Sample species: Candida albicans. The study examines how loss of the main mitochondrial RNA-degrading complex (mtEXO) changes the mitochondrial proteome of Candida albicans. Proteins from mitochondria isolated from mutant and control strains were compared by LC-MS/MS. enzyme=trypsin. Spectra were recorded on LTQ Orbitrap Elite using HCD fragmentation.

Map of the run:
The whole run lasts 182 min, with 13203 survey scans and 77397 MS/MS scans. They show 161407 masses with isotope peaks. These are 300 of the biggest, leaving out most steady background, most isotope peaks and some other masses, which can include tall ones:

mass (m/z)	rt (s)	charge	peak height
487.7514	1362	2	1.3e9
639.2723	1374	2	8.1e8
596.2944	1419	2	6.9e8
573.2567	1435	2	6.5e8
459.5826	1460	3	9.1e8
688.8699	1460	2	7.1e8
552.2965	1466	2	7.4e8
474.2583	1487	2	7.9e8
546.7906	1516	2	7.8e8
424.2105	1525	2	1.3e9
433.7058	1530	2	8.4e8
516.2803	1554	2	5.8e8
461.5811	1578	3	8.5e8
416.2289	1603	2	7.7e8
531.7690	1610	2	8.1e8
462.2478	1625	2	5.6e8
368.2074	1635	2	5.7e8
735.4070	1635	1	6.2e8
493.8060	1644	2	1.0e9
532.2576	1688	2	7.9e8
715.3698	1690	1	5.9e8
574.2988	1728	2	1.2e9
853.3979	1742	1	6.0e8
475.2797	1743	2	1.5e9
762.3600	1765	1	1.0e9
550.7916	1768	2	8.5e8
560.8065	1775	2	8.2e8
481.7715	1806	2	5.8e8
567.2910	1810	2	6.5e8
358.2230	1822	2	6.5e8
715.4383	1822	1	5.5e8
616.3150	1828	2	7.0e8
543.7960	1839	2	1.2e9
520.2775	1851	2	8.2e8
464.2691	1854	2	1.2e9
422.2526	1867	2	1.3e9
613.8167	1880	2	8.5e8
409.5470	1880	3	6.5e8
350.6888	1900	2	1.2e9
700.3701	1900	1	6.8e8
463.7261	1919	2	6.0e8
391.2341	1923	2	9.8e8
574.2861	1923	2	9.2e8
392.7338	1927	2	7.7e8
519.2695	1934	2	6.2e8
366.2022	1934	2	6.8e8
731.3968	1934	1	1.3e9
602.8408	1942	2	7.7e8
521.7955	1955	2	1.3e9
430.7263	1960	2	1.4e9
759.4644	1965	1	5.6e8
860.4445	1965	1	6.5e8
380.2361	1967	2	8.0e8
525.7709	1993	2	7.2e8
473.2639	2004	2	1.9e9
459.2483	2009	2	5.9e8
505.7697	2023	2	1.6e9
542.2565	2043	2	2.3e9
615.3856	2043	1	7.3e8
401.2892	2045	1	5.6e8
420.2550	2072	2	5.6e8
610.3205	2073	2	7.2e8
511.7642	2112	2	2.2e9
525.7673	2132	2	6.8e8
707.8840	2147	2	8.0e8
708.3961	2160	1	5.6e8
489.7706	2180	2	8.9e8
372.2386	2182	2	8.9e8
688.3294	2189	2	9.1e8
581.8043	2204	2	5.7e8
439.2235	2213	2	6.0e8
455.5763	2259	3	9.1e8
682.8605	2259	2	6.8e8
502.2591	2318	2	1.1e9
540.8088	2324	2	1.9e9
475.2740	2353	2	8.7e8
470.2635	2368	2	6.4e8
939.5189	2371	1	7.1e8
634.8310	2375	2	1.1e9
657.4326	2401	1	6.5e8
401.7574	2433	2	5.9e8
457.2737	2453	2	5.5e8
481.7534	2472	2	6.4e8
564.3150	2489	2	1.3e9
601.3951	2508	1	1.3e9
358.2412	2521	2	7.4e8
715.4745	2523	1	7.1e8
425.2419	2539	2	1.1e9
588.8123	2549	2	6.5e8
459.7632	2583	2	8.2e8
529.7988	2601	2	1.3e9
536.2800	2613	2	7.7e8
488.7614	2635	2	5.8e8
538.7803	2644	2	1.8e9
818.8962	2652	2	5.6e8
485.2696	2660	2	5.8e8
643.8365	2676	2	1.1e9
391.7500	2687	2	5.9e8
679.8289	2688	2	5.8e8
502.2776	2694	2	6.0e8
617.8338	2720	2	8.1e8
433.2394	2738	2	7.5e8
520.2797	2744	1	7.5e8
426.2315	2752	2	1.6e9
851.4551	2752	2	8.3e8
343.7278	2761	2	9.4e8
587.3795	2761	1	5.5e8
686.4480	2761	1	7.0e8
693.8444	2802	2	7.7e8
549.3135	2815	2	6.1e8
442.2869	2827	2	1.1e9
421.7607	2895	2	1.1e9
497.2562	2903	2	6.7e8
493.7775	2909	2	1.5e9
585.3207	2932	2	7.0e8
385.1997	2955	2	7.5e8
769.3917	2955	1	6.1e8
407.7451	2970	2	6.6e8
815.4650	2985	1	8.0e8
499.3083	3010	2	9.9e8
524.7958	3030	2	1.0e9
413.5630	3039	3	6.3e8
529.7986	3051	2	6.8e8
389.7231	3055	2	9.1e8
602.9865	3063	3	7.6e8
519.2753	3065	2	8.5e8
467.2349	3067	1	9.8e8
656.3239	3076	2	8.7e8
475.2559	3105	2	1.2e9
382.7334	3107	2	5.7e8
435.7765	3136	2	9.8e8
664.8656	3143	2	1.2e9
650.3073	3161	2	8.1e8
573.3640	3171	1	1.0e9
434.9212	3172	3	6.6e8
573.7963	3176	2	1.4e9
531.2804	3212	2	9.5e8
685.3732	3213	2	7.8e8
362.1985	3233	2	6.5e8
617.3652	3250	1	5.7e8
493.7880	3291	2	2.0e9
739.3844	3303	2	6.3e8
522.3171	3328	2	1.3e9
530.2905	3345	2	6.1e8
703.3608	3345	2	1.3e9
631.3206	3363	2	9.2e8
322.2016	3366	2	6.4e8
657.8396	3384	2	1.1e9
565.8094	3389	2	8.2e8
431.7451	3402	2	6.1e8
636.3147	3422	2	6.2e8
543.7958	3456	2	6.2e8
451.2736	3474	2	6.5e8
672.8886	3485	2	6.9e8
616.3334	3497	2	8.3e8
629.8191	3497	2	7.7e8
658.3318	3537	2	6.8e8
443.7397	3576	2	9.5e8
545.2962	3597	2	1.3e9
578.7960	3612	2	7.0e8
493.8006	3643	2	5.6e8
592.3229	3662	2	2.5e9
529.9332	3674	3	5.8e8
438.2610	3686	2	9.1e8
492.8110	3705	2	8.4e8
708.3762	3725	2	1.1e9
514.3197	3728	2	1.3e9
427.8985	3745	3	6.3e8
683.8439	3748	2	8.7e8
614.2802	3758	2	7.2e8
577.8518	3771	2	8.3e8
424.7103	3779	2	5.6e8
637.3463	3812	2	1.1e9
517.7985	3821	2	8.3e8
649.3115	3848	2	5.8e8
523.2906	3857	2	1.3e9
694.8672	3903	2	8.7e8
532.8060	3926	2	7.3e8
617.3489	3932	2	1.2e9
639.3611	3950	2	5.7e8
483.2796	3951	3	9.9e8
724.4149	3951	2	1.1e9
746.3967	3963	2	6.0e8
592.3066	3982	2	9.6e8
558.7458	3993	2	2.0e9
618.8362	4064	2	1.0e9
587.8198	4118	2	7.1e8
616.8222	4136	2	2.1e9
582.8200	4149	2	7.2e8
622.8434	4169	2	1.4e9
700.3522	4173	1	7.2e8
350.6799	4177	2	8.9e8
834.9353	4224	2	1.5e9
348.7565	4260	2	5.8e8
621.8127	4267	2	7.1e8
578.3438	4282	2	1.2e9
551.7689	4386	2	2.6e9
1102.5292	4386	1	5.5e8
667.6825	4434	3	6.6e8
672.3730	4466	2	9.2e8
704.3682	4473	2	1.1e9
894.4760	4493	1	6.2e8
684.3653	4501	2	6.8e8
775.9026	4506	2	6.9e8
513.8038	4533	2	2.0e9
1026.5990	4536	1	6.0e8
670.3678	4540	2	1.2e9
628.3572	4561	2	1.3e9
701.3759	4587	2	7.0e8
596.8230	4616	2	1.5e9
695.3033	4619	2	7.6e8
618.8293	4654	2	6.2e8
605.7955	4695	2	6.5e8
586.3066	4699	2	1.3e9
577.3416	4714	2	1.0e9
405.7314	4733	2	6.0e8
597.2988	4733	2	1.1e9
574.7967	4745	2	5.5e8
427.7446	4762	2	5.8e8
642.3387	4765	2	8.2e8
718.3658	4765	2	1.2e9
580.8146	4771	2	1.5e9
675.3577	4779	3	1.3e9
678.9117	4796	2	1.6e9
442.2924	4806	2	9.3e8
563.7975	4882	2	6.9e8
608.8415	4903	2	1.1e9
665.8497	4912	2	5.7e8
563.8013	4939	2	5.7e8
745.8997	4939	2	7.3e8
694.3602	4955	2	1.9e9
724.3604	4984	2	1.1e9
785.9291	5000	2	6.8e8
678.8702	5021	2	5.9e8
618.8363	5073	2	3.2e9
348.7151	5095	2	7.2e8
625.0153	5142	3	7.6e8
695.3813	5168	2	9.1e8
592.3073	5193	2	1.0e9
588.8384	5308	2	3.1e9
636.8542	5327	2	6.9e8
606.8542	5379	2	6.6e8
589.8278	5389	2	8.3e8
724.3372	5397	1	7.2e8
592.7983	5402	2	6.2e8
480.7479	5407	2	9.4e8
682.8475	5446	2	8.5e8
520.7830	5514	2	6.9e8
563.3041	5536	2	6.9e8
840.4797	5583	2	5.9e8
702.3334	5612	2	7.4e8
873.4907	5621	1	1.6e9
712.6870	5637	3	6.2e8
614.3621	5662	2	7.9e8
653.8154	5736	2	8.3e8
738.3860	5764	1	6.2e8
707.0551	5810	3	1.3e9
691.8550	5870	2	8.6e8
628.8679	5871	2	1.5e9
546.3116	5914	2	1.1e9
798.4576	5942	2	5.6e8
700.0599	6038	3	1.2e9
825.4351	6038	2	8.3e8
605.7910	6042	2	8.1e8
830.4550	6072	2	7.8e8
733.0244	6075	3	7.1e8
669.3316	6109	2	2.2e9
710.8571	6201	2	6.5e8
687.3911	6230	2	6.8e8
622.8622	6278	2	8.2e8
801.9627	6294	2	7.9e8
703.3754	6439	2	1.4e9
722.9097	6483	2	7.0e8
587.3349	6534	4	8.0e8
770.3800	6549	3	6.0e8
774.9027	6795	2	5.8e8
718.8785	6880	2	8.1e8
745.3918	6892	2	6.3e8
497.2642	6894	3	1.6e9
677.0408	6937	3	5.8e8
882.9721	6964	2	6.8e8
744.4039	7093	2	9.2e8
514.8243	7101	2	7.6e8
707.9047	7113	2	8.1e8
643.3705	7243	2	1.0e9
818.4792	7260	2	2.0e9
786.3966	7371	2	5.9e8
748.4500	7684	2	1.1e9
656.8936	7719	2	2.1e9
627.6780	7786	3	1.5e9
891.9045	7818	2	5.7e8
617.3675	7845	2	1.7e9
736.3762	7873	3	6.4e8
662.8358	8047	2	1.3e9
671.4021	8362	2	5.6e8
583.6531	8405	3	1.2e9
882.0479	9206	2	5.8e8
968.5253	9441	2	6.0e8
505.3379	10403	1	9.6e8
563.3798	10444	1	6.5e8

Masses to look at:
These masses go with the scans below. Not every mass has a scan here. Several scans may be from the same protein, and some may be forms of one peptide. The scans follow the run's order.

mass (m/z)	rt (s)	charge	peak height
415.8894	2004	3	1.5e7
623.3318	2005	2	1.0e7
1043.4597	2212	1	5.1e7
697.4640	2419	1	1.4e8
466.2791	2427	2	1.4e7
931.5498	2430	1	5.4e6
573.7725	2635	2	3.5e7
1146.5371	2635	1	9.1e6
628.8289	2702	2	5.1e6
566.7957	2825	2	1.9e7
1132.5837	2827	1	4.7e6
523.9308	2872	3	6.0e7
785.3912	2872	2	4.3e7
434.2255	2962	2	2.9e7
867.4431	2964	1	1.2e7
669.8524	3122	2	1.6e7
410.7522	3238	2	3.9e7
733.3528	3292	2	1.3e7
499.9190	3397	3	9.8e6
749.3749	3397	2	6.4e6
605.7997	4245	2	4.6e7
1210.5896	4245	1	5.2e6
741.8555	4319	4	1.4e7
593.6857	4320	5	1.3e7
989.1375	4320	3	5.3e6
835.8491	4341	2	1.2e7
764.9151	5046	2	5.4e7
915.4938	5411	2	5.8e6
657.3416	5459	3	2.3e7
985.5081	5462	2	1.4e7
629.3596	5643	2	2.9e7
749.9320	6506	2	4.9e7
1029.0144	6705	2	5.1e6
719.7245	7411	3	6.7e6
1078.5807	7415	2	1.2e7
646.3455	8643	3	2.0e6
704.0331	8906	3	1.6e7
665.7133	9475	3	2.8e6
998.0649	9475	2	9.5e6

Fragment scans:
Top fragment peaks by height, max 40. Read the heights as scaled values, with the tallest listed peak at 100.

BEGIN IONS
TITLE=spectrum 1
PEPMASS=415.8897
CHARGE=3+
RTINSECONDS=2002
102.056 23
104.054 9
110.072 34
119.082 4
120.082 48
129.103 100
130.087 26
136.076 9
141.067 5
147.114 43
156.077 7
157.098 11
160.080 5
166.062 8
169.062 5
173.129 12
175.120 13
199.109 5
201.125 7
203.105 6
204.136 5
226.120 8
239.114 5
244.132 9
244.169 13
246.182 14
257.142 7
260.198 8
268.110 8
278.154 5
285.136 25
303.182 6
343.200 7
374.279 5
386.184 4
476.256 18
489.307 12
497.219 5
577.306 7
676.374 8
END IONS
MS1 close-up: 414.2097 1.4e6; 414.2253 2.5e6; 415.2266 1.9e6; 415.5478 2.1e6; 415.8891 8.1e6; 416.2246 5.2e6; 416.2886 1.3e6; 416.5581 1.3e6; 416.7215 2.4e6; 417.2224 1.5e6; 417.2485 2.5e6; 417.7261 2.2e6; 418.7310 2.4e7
Marked peaks:
102.056  imm(E)
110.072  imm(H)
120.082  imm(F)
129.103  y1-H2O
130.087  y1-NH3
147.114  y1
239.114  HT internal
244.132  DK internal
246.182  y2
257.142  a2
285.136  b2
343.200  DKV internal
374.279  y3
386.184  b3
489.307  y4
497.219  b4-H2O
Proposed sequence: FHTEELDKVK (0.99)
Protein: Enhancer of translation termination 1 (ETT1, Q5A0J9)

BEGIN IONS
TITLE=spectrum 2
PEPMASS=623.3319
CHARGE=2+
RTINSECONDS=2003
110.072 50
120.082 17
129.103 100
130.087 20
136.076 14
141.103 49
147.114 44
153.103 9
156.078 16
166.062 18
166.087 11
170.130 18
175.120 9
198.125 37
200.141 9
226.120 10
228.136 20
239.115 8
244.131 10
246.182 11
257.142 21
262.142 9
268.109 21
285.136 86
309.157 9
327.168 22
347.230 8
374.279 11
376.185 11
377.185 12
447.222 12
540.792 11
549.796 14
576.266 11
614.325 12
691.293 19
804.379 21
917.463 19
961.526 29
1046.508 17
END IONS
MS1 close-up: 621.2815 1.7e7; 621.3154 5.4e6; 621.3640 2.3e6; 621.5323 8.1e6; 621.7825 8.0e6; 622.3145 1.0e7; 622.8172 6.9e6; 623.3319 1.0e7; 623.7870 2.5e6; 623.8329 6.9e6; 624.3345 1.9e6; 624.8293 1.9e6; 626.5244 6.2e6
Same neutral mass as scan 1, in a different charge state and at about the same time. Shared peaks include scan 1's b2, y1, y2 and y3.
Marked peaks:
110.072  imm(H)
120.082  imm(F)
129.103  y1-H2O
130.087  y1-NH3
147.114  y1
246.182  y2
257.142  a2
285.136  b2
374.279  y3
540.792  y9-H2O++
549.796  y9++
614.325  precursor-H2O++
961.526  y8
Proposed sequence: FHTEELDKVK (0.99)
Protein: Enhancer of translation termination 1 (ETT1, Q5A0J9)

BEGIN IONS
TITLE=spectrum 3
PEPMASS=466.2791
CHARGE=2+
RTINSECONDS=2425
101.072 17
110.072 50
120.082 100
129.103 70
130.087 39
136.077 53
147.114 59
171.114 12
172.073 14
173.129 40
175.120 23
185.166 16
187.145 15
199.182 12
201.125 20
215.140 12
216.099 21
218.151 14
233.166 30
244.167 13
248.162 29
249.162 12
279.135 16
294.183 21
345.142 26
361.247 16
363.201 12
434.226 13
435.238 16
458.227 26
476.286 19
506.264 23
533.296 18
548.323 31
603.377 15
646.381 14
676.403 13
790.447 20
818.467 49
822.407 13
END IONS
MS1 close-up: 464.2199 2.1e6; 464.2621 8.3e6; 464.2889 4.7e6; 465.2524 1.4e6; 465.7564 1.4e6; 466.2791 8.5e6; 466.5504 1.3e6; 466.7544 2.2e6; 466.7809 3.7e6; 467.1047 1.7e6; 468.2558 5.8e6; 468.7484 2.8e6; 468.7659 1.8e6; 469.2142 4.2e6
Marked peaks:
101.072  imm(Q)
129.103  y1-H2O
130.087  y1-NH3
147.114  y1
173.129  a2
201.125  b2
248.162  y2
345.142  SQE internal
361.247  y3
458.227  b4
603.377  y5
818.467  y7
Proposed sequence: ISQELITK (0.99)
Protein: Enhancer of translation termination 1 (ETT1, Q5A0J9)

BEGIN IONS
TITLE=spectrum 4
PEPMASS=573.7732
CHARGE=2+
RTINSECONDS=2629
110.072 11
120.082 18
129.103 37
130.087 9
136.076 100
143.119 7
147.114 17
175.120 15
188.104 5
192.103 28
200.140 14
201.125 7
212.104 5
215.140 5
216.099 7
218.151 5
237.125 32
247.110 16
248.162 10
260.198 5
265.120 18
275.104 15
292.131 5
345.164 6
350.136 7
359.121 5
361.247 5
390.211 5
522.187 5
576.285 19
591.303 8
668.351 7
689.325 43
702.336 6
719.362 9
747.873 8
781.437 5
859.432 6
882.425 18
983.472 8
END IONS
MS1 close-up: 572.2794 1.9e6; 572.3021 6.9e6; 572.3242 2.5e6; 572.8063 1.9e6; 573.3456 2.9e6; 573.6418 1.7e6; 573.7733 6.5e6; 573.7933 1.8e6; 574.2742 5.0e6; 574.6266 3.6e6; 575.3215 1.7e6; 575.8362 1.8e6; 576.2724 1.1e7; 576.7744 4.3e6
Marked peaks:
129.103  y1-H2O
130.087  y1-NH3
136.076  imm(Y)
147.114  y1
215.140  IT internal
237.125  a2
247.110  b2-H2O
248.162  y2
265.120  b2
292.131  YQ internal
359.121  QDD internal
361.247  y3
522.187  YQDD internal
591.303  y5
702.336  y6-NH3
719.362  y6
882.425  y7
983.472  y8
Proposed sequence: YTYQDDITK (0.99)
Protein: Homoaconitase, mitochondrial (LYS4, Q5A644)

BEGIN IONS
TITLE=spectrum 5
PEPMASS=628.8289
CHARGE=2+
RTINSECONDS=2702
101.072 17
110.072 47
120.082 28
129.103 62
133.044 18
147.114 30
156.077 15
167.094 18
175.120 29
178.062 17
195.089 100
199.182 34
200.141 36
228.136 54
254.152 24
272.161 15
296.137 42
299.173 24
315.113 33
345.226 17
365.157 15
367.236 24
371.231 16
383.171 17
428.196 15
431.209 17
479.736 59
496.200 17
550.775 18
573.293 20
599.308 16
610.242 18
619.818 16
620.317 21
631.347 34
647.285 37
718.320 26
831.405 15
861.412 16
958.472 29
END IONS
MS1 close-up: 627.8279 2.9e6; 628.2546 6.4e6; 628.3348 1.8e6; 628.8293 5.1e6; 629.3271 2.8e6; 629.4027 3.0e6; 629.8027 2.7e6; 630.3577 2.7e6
Marked peaks:
129.103  y1-H2O
147.114  y1
200.141  a2
228.136  b2
299.173  b3
573.293  y5
620.317  precursor-NH3++
Proposed sequence: NLAINGTPEEAK (0.90)
Protein: Pds5p (PDS5, A0A1D8PHZ6)

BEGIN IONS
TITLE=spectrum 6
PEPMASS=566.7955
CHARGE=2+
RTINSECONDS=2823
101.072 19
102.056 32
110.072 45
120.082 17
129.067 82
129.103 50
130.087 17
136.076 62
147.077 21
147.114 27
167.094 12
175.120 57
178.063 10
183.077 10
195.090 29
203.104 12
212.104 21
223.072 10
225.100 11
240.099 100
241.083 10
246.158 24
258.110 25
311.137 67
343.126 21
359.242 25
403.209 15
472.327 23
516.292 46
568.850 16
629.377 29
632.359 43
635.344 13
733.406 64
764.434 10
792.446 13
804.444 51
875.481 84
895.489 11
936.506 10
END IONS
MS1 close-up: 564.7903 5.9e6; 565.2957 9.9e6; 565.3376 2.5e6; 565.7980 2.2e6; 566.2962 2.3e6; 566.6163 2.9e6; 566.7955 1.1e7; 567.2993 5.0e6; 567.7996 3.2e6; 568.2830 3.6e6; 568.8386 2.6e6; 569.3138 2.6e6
Marked peaks:
101.072  imm(Q)
102.056  a1
175.120  y1
240.099  b2-H2O
241.083  b2-NH3
246.158  y2
258.110  b2
311.137  b3-H2O
359.242  y3
472.327  y4
632.359  y5
733.406  y6
804.444  y7
875.481  y8
Proposed sequence: EQAATC[+57.0215]ILAR (0.99)
Protein: Homoaconitase, mitochondrial (LYS4, Q5A644)

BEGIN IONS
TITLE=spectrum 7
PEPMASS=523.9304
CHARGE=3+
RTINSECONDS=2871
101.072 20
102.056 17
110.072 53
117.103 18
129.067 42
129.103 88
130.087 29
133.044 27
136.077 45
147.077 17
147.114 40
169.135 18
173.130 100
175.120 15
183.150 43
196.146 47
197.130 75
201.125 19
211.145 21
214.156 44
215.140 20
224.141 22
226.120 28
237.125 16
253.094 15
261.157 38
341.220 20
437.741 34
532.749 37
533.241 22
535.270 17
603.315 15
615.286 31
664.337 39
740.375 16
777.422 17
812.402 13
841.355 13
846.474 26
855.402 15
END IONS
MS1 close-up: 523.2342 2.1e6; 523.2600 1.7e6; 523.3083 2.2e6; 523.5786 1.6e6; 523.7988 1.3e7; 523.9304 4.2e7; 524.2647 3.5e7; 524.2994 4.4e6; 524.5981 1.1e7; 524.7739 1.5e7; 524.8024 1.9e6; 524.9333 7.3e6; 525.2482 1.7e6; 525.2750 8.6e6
Marked peaks:
101.072  a1
110.072  imm(H)
129.103  y1-H2O
130.087  y1-NH3
133.044  imm(C(cam))
147.114  y1
214.156  a2
224.141  b2-H2O
261.157  y2
341.220  b3
532.749  b9-H2O++
533.241  b9-NH3++
535.270  y9++
603.315  y5
615.286  y10++
740.375  y6
812.402  b7-H2O
855.402  y7
Proposed sequence: QIVC[+57.0215]TLDHDVQNK (0.99)
Protein: Homoaconitase, mitochondrial (LYS4, Q5A644)

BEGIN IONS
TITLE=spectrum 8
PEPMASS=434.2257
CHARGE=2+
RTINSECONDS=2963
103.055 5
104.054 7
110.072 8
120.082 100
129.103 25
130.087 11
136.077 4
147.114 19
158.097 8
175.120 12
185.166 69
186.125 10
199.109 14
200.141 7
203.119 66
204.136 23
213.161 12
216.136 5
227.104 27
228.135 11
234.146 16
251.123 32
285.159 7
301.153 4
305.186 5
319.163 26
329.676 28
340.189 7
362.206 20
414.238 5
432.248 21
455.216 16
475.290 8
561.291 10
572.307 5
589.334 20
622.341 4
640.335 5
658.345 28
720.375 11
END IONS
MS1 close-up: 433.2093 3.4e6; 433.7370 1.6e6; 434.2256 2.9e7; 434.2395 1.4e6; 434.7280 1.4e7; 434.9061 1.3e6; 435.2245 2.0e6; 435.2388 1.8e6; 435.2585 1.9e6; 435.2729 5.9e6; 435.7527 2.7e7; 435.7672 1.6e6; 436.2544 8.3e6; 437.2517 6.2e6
Marked peaks:
104.054  imm(M)
120.082  imm(F)
129.103  y1-H2O
130.087  y1-NH3
147.114  y1
216.136  y2-H2O
234.146  y2
251.123  a2
285.159  NLG internal
305.186  y3
362.206  y4
475.290  y5
572.307  y6-NH3
589.334  y6
720.375  y7
Proposed sequence: FMNLGASK (0.99)
Protein: Homoaconitase, mitochondrial (LYS4, Q5A644)

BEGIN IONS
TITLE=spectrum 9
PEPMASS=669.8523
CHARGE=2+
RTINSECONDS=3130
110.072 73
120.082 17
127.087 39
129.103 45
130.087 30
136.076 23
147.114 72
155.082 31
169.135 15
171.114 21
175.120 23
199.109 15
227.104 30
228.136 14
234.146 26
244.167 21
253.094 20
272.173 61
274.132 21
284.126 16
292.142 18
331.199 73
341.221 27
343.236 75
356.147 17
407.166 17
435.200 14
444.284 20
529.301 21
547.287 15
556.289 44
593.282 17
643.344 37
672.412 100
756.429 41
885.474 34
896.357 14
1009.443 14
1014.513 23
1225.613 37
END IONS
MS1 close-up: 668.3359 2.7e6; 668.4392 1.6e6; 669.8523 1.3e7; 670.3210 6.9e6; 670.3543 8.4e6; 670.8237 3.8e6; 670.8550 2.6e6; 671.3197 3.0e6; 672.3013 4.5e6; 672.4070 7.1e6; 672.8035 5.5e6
Marked peaks:
129.103  y1-H2O
130.087  y1-NH3
147.114  y1
171.114  b2
228.136  b3
284.126  GPE internal
343.236  y3
356.147  PEE internal
529.301  y5
547.287  y10-H2O++
556.289  y10++
643.344  y6
756.429  y7
885.474  y8
1014.513  y9
1225.613  y12
Proposed sequence: IGGPEELNGEPVK (0.99)
Protein: Homoaconitase, mitochondrial (LYS4, Q5A644)
Another precursor seems to contribute: GPHDWSTDLPSK, charge 2, m/z 670.32; its peaks: b2 155.082, y2 234.146, b3 292.142, y3 331.199, y4 444.284, b8 896.357, b9 1009.443

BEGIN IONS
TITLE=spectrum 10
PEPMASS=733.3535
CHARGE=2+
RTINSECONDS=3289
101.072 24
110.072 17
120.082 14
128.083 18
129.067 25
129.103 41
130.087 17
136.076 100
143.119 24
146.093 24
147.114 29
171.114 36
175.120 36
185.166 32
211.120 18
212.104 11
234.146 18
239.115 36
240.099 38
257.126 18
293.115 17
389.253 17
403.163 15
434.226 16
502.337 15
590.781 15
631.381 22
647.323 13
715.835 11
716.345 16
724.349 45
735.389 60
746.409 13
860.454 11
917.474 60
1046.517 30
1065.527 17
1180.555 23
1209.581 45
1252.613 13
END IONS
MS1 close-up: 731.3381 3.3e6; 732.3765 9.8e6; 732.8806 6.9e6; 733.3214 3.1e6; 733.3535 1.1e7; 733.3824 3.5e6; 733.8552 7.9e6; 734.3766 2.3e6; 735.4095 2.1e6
Marked peaks:
101.072  a1
136.076  imm(Y)
175.120  y1
239.115  b2-H2O
240.099  b2-NH3
257.126  b2
293.115  YE internal
389.253  y3
403.163  b3-NH3
502.337  y4
631.381  y5
724.349  precursor-H2O++
746.409  y6
860.454  y7
917.474  y8
1046.517  y9
1209.581  y10
Proposed sequence: QQYEGNDELTIR (0.99)
Protein: Homoaconitase, mitochondrial (LYS4, Q5A644)

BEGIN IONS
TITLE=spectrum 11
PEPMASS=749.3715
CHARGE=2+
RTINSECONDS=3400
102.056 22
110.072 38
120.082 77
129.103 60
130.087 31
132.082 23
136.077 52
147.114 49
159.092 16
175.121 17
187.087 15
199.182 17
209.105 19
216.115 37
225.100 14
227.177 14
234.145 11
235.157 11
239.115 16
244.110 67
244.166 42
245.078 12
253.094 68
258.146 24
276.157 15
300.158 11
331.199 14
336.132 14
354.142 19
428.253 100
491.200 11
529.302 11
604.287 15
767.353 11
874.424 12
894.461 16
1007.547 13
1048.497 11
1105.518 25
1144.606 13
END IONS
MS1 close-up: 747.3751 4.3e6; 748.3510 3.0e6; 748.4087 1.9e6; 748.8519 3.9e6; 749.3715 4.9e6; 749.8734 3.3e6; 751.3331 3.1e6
Marked peaks:
102.056  imm(E)
110.072  imm(H)
129.103  y1-H2O
130.087  y1-NH3
136.077  imm(Y)
147.114  y1
225.100  a2
253.094  b2
258.146  y2-H2O
276.157  y2
336.132  b3-H2O
354.142  b3
491.200  b4
604.287  b5
767.353  b6
894.461  y7
1007.547  y8
1144.606  y9
Proposed sequence: DHTHLYLDNLEK (0.99)
Protein: Enhancer of translation termination 1 (ETT1, Q5A0J9)
Another precursor seems to contribute: GWFGGGSGSSSTPPSK, charge 2, m/z 748.35; its peaks: y2 234.145, b2 244.110, y3 331.199, y4 428.253, y5 529.302, y12 1048.497, y13 1105.518

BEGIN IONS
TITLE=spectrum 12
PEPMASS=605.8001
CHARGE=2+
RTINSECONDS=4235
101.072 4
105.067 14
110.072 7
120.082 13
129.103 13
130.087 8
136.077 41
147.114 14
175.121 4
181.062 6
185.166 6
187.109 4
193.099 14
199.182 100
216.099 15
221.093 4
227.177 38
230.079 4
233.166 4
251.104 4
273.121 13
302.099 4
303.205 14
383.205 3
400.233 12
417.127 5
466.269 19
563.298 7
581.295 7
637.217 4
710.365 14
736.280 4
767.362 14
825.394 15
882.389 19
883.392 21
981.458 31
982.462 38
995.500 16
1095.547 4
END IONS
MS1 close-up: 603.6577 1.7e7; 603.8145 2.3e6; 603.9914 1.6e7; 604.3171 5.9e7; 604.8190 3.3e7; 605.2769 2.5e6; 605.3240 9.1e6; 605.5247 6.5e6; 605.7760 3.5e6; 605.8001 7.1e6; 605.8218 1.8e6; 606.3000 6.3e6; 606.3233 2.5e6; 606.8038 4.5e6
Marked peaks:
101.072  imm(Q)
120.082  imm(F)
136.077  imm(Y)
175.121  y1
216.099  b2
273.121  b3
383.205  y4-NH3
400.233  y4
563.298  y5
710.365  y6
825.394  y7
995.500  y9
Proposed sequence: SQGIDFYPAGR (0.99)
Protein: Homoaconitase, mitochondrial (LYS4, Q5A644)
Another precursor seems to contribute: LIVDGEDYGVK, charge 2, m/z 604.32; its peaks: y1 147.114, b2 227.177, y3 303.205, y4 466.269, y5 581.295, y7 767.362, y8 882.389, y9 981.458

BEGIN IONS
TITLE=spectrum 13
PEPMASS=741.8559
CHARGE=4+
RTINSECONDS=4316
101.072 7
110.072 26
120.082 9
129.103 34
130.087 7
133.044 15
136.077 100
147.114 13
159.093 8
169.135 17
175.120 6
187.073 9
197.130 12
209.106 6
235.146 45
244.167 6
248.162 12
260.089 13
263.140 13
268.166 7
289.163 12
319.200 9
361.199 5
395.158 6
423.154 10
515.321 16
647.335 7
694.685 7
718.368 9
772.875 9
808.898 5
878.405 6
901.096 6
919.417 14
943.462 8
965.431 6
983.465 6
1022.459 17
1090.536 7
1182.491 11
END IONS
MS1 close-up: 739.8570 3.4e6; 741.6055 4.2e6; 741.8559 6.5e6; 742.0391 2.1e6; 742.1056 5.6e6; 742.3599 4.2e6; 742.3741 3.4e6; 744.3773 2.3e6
Marked peaks:
110.072  imm(H)
129.103  y1-H2O
130.087  y1-NH3
133.044  imm(C(cam))
136.077  imm(Y)
147.114  y1
159.093  imm(W)
169.135  PV-CO internal
197.130  PV internal
209.106  AH internal
235.146  a2
248.162  y2
260.089  SGD internal
263.140  b2
268.166  PVA internal
319.200  y3
423.154  YSGD internal
515.321  y5
901.096  y24+++
919.417  y16++
983.465  y17++
1022.459  b18-H2O++
1090.536  y19++
Proposed sequence: VYSGDYVTIKPAHC[+57.0215]MSHDNSWPVATK isolated at M+1 (0.90)
Protein: Homoaconitase, mitochondrial (LYS4, Q5A644)

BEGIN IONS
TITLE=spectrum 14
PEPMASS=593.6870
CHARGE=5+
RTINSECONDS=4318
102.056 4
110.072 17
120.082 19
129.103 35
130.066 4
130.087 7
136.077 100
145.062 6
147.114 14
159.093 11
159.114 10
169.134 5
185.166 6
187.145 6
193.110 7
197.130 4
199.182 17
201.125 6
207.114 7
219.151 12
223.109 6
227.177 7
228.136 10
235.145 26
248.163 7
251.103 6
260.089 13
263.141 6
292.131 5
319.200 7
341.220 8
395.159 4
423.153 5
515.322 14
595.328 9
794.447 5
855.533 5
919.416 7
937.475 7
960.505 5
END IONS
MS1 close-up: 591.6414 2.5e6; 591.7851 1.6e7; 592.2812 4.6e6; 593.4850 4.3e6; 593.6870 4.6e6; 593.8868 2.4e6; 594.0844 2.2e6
Marked peaks:
110.072  imm(H)
129.103  y1-H2O
130.087  y1-NH3
136.077  imm(Y)
145.062  SG internal
147.114  y1
159.093  imm(W)
169.134  PV-CO internal
197.130  PV internal
201.125  y4-NH3++
223.109  YS-CO internal
235.145  a2
248.163  y2
251.103  YS internal
260.089  SGD internal
263.141  b2
319.200  y3
423.153  YSGD internal
515.322  y5
919.416  y16++
Proposed sequence: VYSGDYVTIKPAHC[+57.0215]MSHDNSWPVATK isolated at M+1 (0.60)
Protein: Homoaconitase, mitochondrial (LYS4, Q5A644), if the peptide is right

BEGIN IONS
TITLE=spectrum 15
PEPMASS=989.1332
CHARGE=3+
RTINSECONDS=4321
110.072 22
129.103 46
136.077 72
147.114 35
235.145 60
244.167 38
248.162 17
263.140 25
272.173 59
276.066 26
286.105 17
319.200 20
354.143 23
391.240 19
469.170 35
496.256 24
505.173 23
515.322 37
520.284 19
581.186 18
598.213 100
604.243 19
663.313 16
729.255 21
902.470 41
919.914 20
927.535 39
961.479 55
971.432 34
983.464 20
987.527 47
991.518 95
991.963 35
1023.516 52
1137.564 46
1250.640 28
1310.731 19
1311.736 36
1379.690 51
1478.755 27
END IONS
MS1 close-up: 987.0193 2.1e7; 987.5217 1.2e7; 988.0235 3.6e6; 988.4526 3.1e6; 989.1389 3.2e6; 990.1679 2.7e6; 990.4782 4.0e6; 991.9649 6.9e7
Marked peaks:
110.072  imm(H)
129.103  y1-H2O
136.077  imm(Y)
147.114  y1
235.145  a2
248.162  y2
263.140  b2
319.200  y3
515.322  y5
983.464  y17++
Proposed sequence: VYSGDYVTIKPAHC[+57.0215]MSHDNSWPVATK isolated at M+2 (0.65); else VYSGDYVTIKPAHC[+57.0215]MSHDN[+0.9840]SWPVATK isolated at M+1 (0.20)
The 1 Da shift has two readings: isotope or deamidation.
Protein: Homoaconitase, mitochondrial (LYS4, Q5A644)

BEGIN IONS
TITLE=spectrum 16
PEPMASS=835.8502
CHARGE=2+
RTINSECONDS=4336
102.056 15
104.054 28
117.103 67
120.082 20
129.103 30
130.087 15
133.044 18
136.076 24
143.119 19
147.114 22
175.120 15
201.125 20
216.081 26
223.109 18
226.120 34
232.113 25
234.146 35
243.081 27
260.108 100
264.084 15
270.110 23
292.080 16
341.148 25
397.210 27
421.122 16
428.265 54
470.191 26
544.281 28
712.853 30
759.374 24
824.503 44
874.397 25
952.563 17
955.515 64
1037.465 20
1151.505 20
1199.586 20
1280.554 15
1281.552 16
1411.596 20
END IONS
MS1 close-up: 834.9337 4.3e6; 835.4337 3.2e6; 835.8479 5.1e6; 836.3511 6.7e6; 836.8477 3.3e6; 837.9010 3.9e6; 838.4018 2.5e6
Marked peaks:
102.056  imm(E)
104.054  imm(M)
120.082  imm(F)
129.103  y1-H2O
130.087  y1-NH3
133.044  imm(C(cam))
136.076  imm(Y)
147.114  y1
232.113  a2
234.146  y2
260.108  b2
264.084  C[+57.0215]M-CO internal
292.080  C[+57.0215]M internal
397.210  y3
421.122  C[+57.0215]ME internal
544.281  y4
759.374  y6
874.397  y7
1037.465  y8
1151.505  y9
1280.554  y10
1281.552  y10 13C
1411.596  y11
Proposed sequence: VC[+57.0215]MENYDSQFYSK (0.99)
Protein: Homoaconitase, mitochondrial (LYS4, Q5A644)

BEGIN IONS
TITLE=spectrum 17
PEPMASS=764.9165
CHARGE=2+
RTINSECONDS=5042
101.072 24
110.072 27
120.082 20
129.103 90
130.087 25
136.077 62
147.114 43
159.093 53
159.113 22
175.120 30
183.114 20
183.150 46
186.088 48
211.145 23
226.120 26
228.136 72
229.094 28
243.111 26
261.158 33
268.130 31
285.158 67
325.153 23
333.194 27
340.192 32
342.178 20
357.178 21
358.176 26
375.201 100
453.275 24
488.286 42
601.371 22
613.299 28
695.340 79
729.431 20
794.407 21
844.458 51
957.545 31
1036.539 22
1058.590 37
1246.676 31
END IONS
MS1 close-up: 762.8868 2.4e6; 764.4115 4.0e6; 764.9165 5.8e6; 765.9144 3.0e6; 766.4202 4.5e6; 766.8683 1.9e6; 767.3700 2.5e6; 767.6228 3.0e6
Marked peaks:
101.072  imm(Q)
129.103  y1-H2O
130.087  y1-NH3
147.114  y1
228.136  b2
261.158  y2
325.153  b3-NH3
342.178  b3
357.178  IDQ internal
358.176  y3-NH3
375.201  y3
488.286  y4
601.371  y5
729.431  y6
844.458  y7
957.545  y8
1058.590  y9
Proposed sequence: INNQTIDQLINNK isolated at M+1 (0.99)
Protein: Homoaconitase, mitochondrial (LYS4, Q5A644)

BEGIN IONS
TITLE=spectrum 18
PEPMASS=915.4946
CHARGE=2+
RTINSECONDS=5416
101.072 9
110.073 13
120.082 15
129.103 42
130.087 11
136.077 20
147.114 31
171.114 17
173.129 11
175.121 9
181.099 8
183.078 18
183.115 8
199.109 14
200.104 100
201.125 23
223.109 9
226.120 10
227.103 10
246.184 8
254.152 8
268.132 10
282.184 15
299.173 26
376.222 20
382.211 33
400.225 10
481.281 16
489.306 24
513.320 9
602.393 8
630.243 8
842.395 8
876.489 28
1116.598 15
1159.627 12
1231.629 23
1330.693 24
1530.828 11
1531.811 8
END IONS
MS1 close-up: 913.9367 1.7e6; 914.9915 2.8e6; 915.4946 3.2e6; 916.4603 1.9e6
Marked peaks:
101.072  imm(Q)
129.103  y1-H2O
130.087  y1-NH3
147.114  y1
173.129  VT-CO internal
183.078  b2-NH3
183.115  VT-H2O internal
200.104  b2
201.125  VT internal
299.173  b3
376.222  y3
382.211  b4-H2O
400.225  b4
481.281  b5-H2O
489.306  y4
602.393  y5
1116.598  y10
1231.629  y11
1330.693  y12
Proposed sequence: AQVTVVDGDDNLILTQK isolated at M+1 (0.99)
Protein: Homoaconitase, mitochondrial (LYS4, Q5A644)

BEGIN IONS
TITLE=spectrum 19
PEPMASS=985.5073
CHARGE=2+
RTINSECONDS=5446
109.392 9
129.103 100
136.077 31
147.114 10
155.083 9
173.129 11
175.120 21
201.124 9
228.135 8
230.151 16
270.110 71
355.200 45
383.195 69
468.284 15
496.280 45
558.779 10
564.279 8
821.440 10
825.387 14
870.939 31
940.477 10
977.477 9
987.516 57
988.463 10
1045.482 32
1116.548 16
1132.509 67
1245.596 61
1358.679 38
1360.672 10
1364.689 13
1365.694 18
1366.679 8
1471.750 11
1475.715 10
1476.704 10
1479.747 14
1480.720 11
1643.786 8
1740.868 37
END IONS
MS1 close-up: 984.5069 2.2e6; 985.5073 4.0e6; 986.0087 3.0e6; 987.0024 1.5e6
Marked peaks:
136.077  imm(Y)
175.120  y1
230.151  b2
270.110  PGD internal
383.195  PGDI internal
496.280  PGDII internal
564.279  y6
825.387  y8
870.939  y17++
988.463  y9
1045.482  y10
1132.509  y11
1245.596  y12
1358.679  y13
1471.750  y14
1643.786  y16
1740.868  y17
Proposed sequence: TKPGDIIISGYNFGTGSSR (0.99)
Protein: Homoaconitase, mitochondrial (LYS4, Q5A644)

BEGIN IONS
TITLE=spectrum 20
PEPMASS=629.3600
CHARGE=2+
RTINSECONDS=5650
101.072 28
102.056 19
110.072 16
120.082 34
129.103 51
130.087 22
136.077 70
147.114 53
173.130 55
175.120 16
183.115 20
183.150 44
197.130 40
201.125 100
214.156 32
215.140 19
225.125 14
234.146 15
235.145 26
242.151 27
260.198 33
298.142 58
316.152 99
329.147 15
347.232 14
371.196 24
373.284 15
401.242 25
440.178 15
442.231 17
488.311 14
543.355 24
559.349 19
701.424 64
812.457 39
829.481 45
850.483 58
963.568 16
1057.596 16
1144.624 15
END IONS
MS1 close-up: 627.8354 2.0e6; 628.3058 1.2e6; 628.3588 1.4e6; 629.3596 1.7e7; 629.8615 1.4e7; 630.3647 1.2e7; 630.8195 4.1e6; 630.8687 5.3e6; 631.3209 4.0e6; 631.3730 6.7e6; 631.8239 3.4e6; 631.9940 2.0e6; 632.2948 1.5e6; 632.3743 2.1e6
Marked peaks:
101.072  imm(Q)
129.103  y1-H2O
130.087  y1-NH3
147.114  y1
173.130  a2
183.115  b2-H2O
201.125  b2
214.156  IQ-CO internal
242.151  IQ internal
260.198  y2
298.142  b3-H2O
316.152  b3
329.147  AAAD internal
371.196  AADI internal
373.284  y3
488.311  y4
559.349  y5
701.424  y7
812.457  y8-NH3
829.481  y8
1057.596  y10
1144.624  y11
Proposed sequence: LSDIQAAADIIK (0.99)
Protein: Homoaconitase, mitochondrial (LYS4, Q5A644)

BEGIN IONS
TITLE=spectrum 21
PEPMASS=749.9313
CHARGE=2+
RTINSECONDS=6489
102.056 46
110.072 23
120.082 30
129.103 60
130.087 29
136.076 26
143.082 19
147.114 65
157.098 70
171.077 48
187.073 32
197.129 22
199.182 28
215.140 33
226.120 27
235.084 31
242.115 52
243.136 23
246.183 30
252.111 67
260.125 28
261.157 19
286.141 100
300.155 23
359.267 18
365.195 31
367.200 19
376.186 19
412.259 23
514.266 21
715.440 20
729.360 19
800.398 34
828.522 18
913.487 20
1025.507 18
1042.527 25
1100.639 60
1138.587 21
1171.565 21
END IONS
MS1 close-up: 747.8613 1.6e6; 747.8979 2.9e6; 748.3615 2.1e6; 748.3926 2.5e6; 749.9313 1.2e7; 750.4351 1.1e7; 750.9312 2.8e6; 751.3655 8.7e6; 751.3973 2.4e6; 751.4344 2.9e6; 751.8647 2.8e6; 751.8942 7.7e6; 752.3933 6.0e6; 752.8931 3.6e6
Marked peaks:
102.056  imm(E)
129.103  a2
130.087  y1-NH3
147.114  y1
157.098  b2
246.183  y2
286.141  b3
300.155  GEL internal
359.267  y3
715.440  y6
828.522  y7
1100.639  y10
Proposed sequence: VGELGTNLQDIIVK (0.99)
Protein: Homoaconitase, mitochondrial (LYS4, Q5A644)

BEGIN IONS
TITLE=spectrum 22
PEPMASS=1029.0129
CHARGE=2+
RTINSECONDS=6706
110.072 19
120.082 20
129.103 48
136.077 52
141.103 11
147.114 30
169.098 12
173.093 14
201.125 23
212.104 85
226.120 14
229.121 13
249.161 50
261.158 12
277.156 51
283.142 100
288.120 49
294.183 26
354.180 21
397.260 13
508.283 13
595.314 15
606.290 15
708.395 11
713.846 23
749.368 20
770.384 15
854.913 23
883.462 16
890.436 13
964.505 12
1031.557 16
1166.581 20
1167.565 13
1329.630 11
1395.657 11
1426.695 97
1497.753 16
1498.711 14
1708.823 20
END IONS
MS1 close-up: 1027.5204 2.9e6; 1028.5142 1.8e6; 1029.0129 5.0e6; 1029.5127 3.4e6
Marked peaks:
120.082  imm(F)
129.103  y1-H2O
136.077  imm(Y)
141.103  AP-CO internal
147.114  y1
169.098  AP internal
201.125  LS internal
212.104  PN internal
249.161  a2
277.156  b2
283.142  APN internal
294.183  y2
354.180  APNA internal
508.283  y4
595.314  y5
708.395  y6
713.846  y12++
749.368  y13++
854.913  y15++
890.436  b8
964.505  y8
1166.581  y10
1329.630  y11
1426.695  y12
1708.823  y15
Proposed sequence: IYAPNAPYSDQQLSDVFK isolated at M+1 (0.99)
Protein: Pds5p (PDS5, A0A1D8PHZ6)

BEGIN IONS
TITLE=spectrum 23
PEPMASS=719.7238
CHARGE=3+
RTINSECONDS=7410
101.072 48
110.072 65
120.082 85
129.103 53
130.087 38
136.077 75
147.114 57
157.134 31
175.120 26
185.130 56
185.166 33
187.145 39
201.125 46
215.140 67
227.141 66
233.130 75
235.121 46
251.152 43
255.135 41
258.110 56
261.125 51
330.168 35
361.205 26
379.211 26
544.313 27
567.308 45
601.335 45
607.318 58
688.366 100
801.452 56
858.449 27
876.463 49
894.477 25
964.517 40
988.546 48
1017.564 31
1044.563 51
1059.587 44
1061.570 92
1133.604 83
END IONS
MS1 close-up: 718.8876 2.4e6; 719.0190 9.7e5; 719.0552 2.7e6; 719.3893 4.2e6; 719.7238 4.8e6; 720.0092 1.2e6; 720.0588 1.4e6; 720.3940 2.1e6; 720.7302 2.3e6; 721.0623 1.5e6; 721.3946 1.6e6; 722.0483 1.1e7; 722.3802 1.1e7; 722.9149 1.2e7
Marked peaks:
101.072  imm(Q)
110.072  imm(H)
129.103  y1-H2O
130.087  y1-NH3
136.077  imm(Y)
147.114  y1
201.125  LS internal
233.130  PY-CO internal
251.152  b2
261.125  PY internal
361.205  b3-H2O
379.211  b3
544.313  y5
601.335  y6
607.318  b5
688.366  y7
801.452  y8
876.463  b8-H2O
894.477  b8
964.517  y9
1061.570  y10
Proposed sequence: HLQIDLSSLSPYISGPNSVK isolated at M+2 (0.99)
Protein: Homoaconitase, mitochondrial (LYS4, Q5A644)

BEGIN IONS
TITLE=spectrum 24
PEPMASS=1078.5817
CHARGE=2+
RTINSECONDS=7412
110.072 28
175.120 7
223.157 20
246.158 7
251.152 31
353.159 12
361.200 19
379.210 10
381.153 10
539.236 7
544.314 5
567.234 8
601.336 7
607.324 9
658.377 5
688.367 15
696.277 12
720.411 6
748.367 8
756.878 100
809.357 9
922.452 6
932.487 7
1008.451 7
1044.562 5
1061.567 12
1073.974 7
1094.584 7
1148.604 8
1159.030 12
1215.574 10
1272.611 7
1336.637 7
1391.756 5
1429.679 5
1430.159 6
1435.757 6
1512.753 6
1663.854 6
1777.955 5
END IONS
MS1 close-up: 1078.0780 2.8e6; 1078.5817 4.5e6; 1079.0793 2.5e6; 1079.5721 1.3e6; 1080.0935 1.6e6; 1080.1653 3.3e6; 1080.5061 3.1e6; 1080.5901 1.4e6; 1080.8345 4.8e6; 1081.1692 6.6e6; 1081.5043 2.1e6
Marked peaks:
110.072  imm(H)
223.157  a2
251.152  b2
361.200  b3-H2O
379.210  b3
544.314  y5
601.336  y6
607.324  b5
688.367  y7
720.411  b6
1061.567  y10
1094.584  b10
1148.604  y11
1435.757  y14
1663.854  y16
Proposed sequence: HLQIDLSSLSPYISGPNSVK isolated at M+1 (0.99)
Protein: Homoaconitase, mitochondrial (LYS4, Q5A644)

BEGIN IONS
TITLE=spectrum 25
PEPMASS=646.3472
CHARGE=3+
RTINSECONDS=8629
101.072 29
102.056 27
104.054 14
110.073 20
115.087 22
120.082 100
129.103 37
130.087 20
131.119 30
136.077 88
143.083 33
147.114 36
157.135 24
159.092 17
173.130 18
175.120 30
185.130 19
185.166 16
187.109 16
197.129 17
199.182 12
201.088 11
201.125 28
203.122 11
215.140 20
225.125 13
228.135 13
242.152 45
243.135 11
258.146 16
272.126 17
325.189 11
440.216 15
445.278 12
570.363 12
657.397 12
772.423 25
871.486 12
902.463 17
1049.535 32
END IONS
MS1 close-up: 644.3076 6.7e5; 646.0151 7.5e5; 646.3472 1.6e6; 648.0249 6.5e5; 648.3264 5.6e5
Marked peaks:
101.072  imm(Q)
102.056  imm(E)
120.082  imm(F)
129.103  y1-H2O
130.087  y1-NH3
136.077  imm(Y)
147.114  y1
242.152  VAA internal
258.146  y2-NH3
440.216  PNVE internal
Proposed sequence: VNPNVEFYVAAASSLVQK isolated at M+1 (0.35); else TLC[+57.0215]ARAVANRTDATFIR isolated at M+1 (0.10)
The fragments do not clearly separate these candidates.
Protein: Homoaconitase, mitochondrial (LYS4, Q5A644), if the peptide is right

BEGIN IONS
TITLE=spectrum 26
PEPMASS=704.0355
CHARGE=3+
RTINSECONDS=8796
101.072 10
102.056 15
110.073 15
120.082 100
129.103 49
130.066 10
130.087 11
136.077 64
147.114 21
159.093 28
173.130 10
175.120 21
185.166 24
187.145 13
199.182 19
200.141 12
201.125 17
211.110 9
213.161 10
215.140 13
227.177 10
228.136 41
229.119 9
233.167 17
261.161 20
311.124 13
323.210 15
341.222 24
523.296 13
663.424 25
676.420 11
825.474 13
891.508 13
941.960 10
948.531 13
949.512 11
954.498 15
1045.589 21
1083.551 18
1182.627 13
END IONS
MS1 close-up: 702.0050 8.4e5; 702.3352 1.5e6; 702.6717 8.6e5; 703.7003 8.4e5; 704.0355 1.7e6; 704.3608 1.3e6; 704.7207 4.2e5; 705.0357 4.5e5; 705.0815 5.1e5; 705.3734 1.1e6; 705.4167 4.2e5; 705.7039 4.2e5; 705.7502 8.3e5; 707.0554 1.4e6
Marked peaks: no ion series assigned
Proposed sequence: unassigned

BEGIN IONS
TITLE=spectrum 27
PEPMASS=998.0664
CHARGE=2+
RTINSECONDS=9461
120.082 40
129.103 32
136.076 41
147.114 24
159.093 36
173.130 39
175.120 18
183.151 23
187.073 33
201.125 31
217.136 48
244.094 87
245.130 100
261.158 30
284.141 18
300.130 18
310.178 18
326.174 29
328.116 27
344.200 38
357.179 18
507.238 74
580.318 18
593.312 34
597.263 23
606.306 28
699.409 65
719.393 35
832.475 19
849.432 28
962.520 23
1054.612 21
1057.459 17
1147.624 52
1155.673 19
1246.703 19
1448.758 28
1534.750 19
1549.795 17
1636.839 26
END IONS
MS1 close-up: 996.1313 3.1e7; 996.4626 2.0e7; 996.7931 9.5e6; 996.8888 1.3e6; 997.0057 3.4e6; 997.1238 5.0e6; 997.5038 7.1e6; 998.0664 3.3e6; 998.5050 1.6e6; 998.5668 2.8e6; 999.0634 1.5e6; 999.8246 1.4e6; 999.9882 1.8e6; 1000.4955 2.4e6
Marked peaks:
129.103  y1-H2O
147.114  y1
261.158  y2
597.263  b6-NH3
699.409  y6
832.475  y15-NH3++
1054.612  y9
1155.673  y10
Proposed sequence: NSINNALLTLEIPDLINK (0.90)
Protein: Homoaconitase, mitochondrial (LYS4, Q5A644)

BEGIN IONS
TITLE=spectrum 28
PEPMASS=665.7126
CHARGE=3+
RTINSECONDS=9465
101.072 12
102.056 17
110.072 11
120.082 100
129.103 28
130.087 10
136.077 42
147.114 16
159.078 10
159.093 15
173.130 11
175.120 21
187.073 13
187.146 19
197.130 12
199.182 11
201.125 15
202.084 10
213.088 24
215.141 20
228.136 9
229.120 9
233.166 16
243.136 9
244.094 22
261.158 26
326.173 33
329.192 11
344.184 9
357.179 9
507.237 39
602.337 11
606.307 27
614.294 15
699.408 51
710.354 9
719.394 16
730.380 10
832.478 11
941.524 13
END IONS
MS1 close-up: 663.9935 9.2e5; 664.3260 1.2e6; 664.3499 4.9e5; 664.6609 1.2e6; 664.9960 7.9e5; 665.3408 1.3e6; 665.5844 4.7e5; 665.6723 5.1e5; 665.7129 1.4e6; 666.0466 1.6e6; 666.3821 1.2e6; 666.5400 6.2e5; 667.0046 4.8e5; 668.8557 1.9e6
Same neutral mass as scan 27, in a different charge state and at about the same time. Recurring here: that scan's y1, y2 and y6.
Marked peaks:
102.056  imm(E)
129.103  y1-H2O
130.087  y1-NH3
147.114  y1
202.084  b2
261.158  y2
326.173  IPD internal
344.184  TLE internal
614.294  b6
699.408  y6
710.354  b7-NH3
832.478  y15-NH3++
Proposed sequence: NSINNALLTLEIPDLINK (0.90)
Protein: Homoaconitase, mitochondrial (LYS4, Q5A644)

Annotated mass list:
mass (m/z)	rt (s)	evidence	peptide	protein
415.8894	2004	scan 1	FHTEELDKVK	ETT1
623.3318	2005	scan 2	FHTEELDKVK	ETT1
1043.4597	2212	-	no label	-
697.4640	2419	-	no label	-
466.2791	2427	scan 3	ISQELITK	ETT1
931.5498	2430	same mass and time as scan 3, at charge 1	ISQELITK	ETT1
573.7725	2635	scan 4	YTYQDDITK	LYS4
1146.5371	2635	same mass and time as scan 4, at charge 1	YTYQDDITK	LYS4
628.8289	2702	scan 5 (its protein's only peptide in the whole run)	NLAINGTPEEAK	PDS5 (rests on one peptide)
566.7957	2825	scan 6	EQAATC[+57.0215]ILAR	LYS4
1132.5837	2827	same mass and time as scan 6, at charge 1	EQAATC[+57.0215]ILAR	LYS4
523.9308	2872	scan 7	QIVC[+57.0215]TLDHDVQNK	LYS4
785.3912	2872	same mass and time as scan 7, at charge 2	QIVC[+57.0215]TLDHDVQNK	LYS4
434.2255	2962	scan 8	FMNLGASK	LYS4
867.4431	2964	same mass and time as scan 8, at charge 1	FMNLGASK	LYS4
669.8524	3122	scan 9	IGGPEELNGEPVK	LYS4
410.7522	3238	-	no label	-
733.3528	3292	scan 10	QQYEGNDELTIR	LYS4
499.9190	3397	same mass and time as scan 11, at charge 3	DHTHLYLDNLEK	ETT1
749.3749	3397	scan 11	DHTHLYLDNLEK	ETT1
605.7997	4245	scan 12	SQGIDFYPAGR	LYS4
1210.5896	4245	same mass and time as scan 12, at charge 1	SQGIDFYPAGR	LYS4
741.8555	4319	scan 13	VYSGDYVTIKPAHC[+57.0215]MSHDNSWPVATK isolated at M+1	LYS4
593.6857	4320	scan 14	VYSGDYVTIKPAHC[+57.0215]MSHDNSWPVATK isolated at M+1 (uncertain)	LYS4, if the peptide is right
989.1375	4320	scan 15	VYSGDYVTIKPAHC[+57.0215]MSHDNSWPVATK isolated at M+2 (uncertain)	LYS4
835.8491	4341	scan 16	VC[+57.0215]MENYDSQFYSK	LYS4
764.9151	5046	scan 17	INNQTIDQLINNK isolated at M+1	LYS4
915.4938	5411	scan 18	AQVTVVDGDDNLILTQK isolated at M+1	LYS4
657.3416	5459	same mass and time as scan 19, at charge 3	TKPGDIIISGYNFGTGSSR	LYS4
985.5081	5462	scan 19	TKPGDIIISGYNFGTGSSR	LYS4
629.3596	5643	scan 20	LSDIQAAADIIK	LYS4
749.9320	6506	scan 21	VGELGTNLQDIIVK	LYS4
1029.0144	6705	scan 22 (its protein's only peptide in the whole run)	IYAPNAPYSDQQLSDVFK isolated at M+1	PDS5 (rests on one peptide)
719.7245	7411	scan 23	HLQIDLSSLSPYISGPNSVK isolated at M+2	LYS4
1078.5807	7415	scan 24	HLQIDLSSLSPYISGPNSVK isolated at M+1	LYS4
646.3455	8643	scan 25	VNPNVEFYVAAASSLVQK isolated at M+1 (only a guess)	LYS4, if the peptide is right
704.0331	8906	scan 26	no label	-
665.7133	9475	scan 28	NSINNALLTLEIPDLINK	LYS4
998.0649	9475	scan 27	NSINNALLTLEIPDLINK	LYS4

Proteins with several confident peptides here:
- Scans 1, 2, 3 and 11: 3 peptides of Enhancer of translation termination 1 (ETT1, Q5A0J9). These scans cover residues 115-124, 277-288 and 345-352 of its 421 residues.
- Scans 4, 6, 7, 8, 9, 10, 12, 13, 15, 16, 17, 18, 19, 20, 21, 23, 24, 27 and 28: 16 peptides of Homoaconitase, mitochondrial (LYS4, Q5A644). These scans cover residues 39-72, 78-90, 107-117, 271-283, 295-314, 342-353, 450-462, 524-532, 538-579, 596-613, 616-627 and 639-669 of its 684 residues. Scans 14 and 25 may belong here too.
- Scans 5 and 22: 2 peptides of Pds5p (PDS5, A0A1D8PHZ6). These scans cover residues 91-108 and 775-786 of its 1303 residues.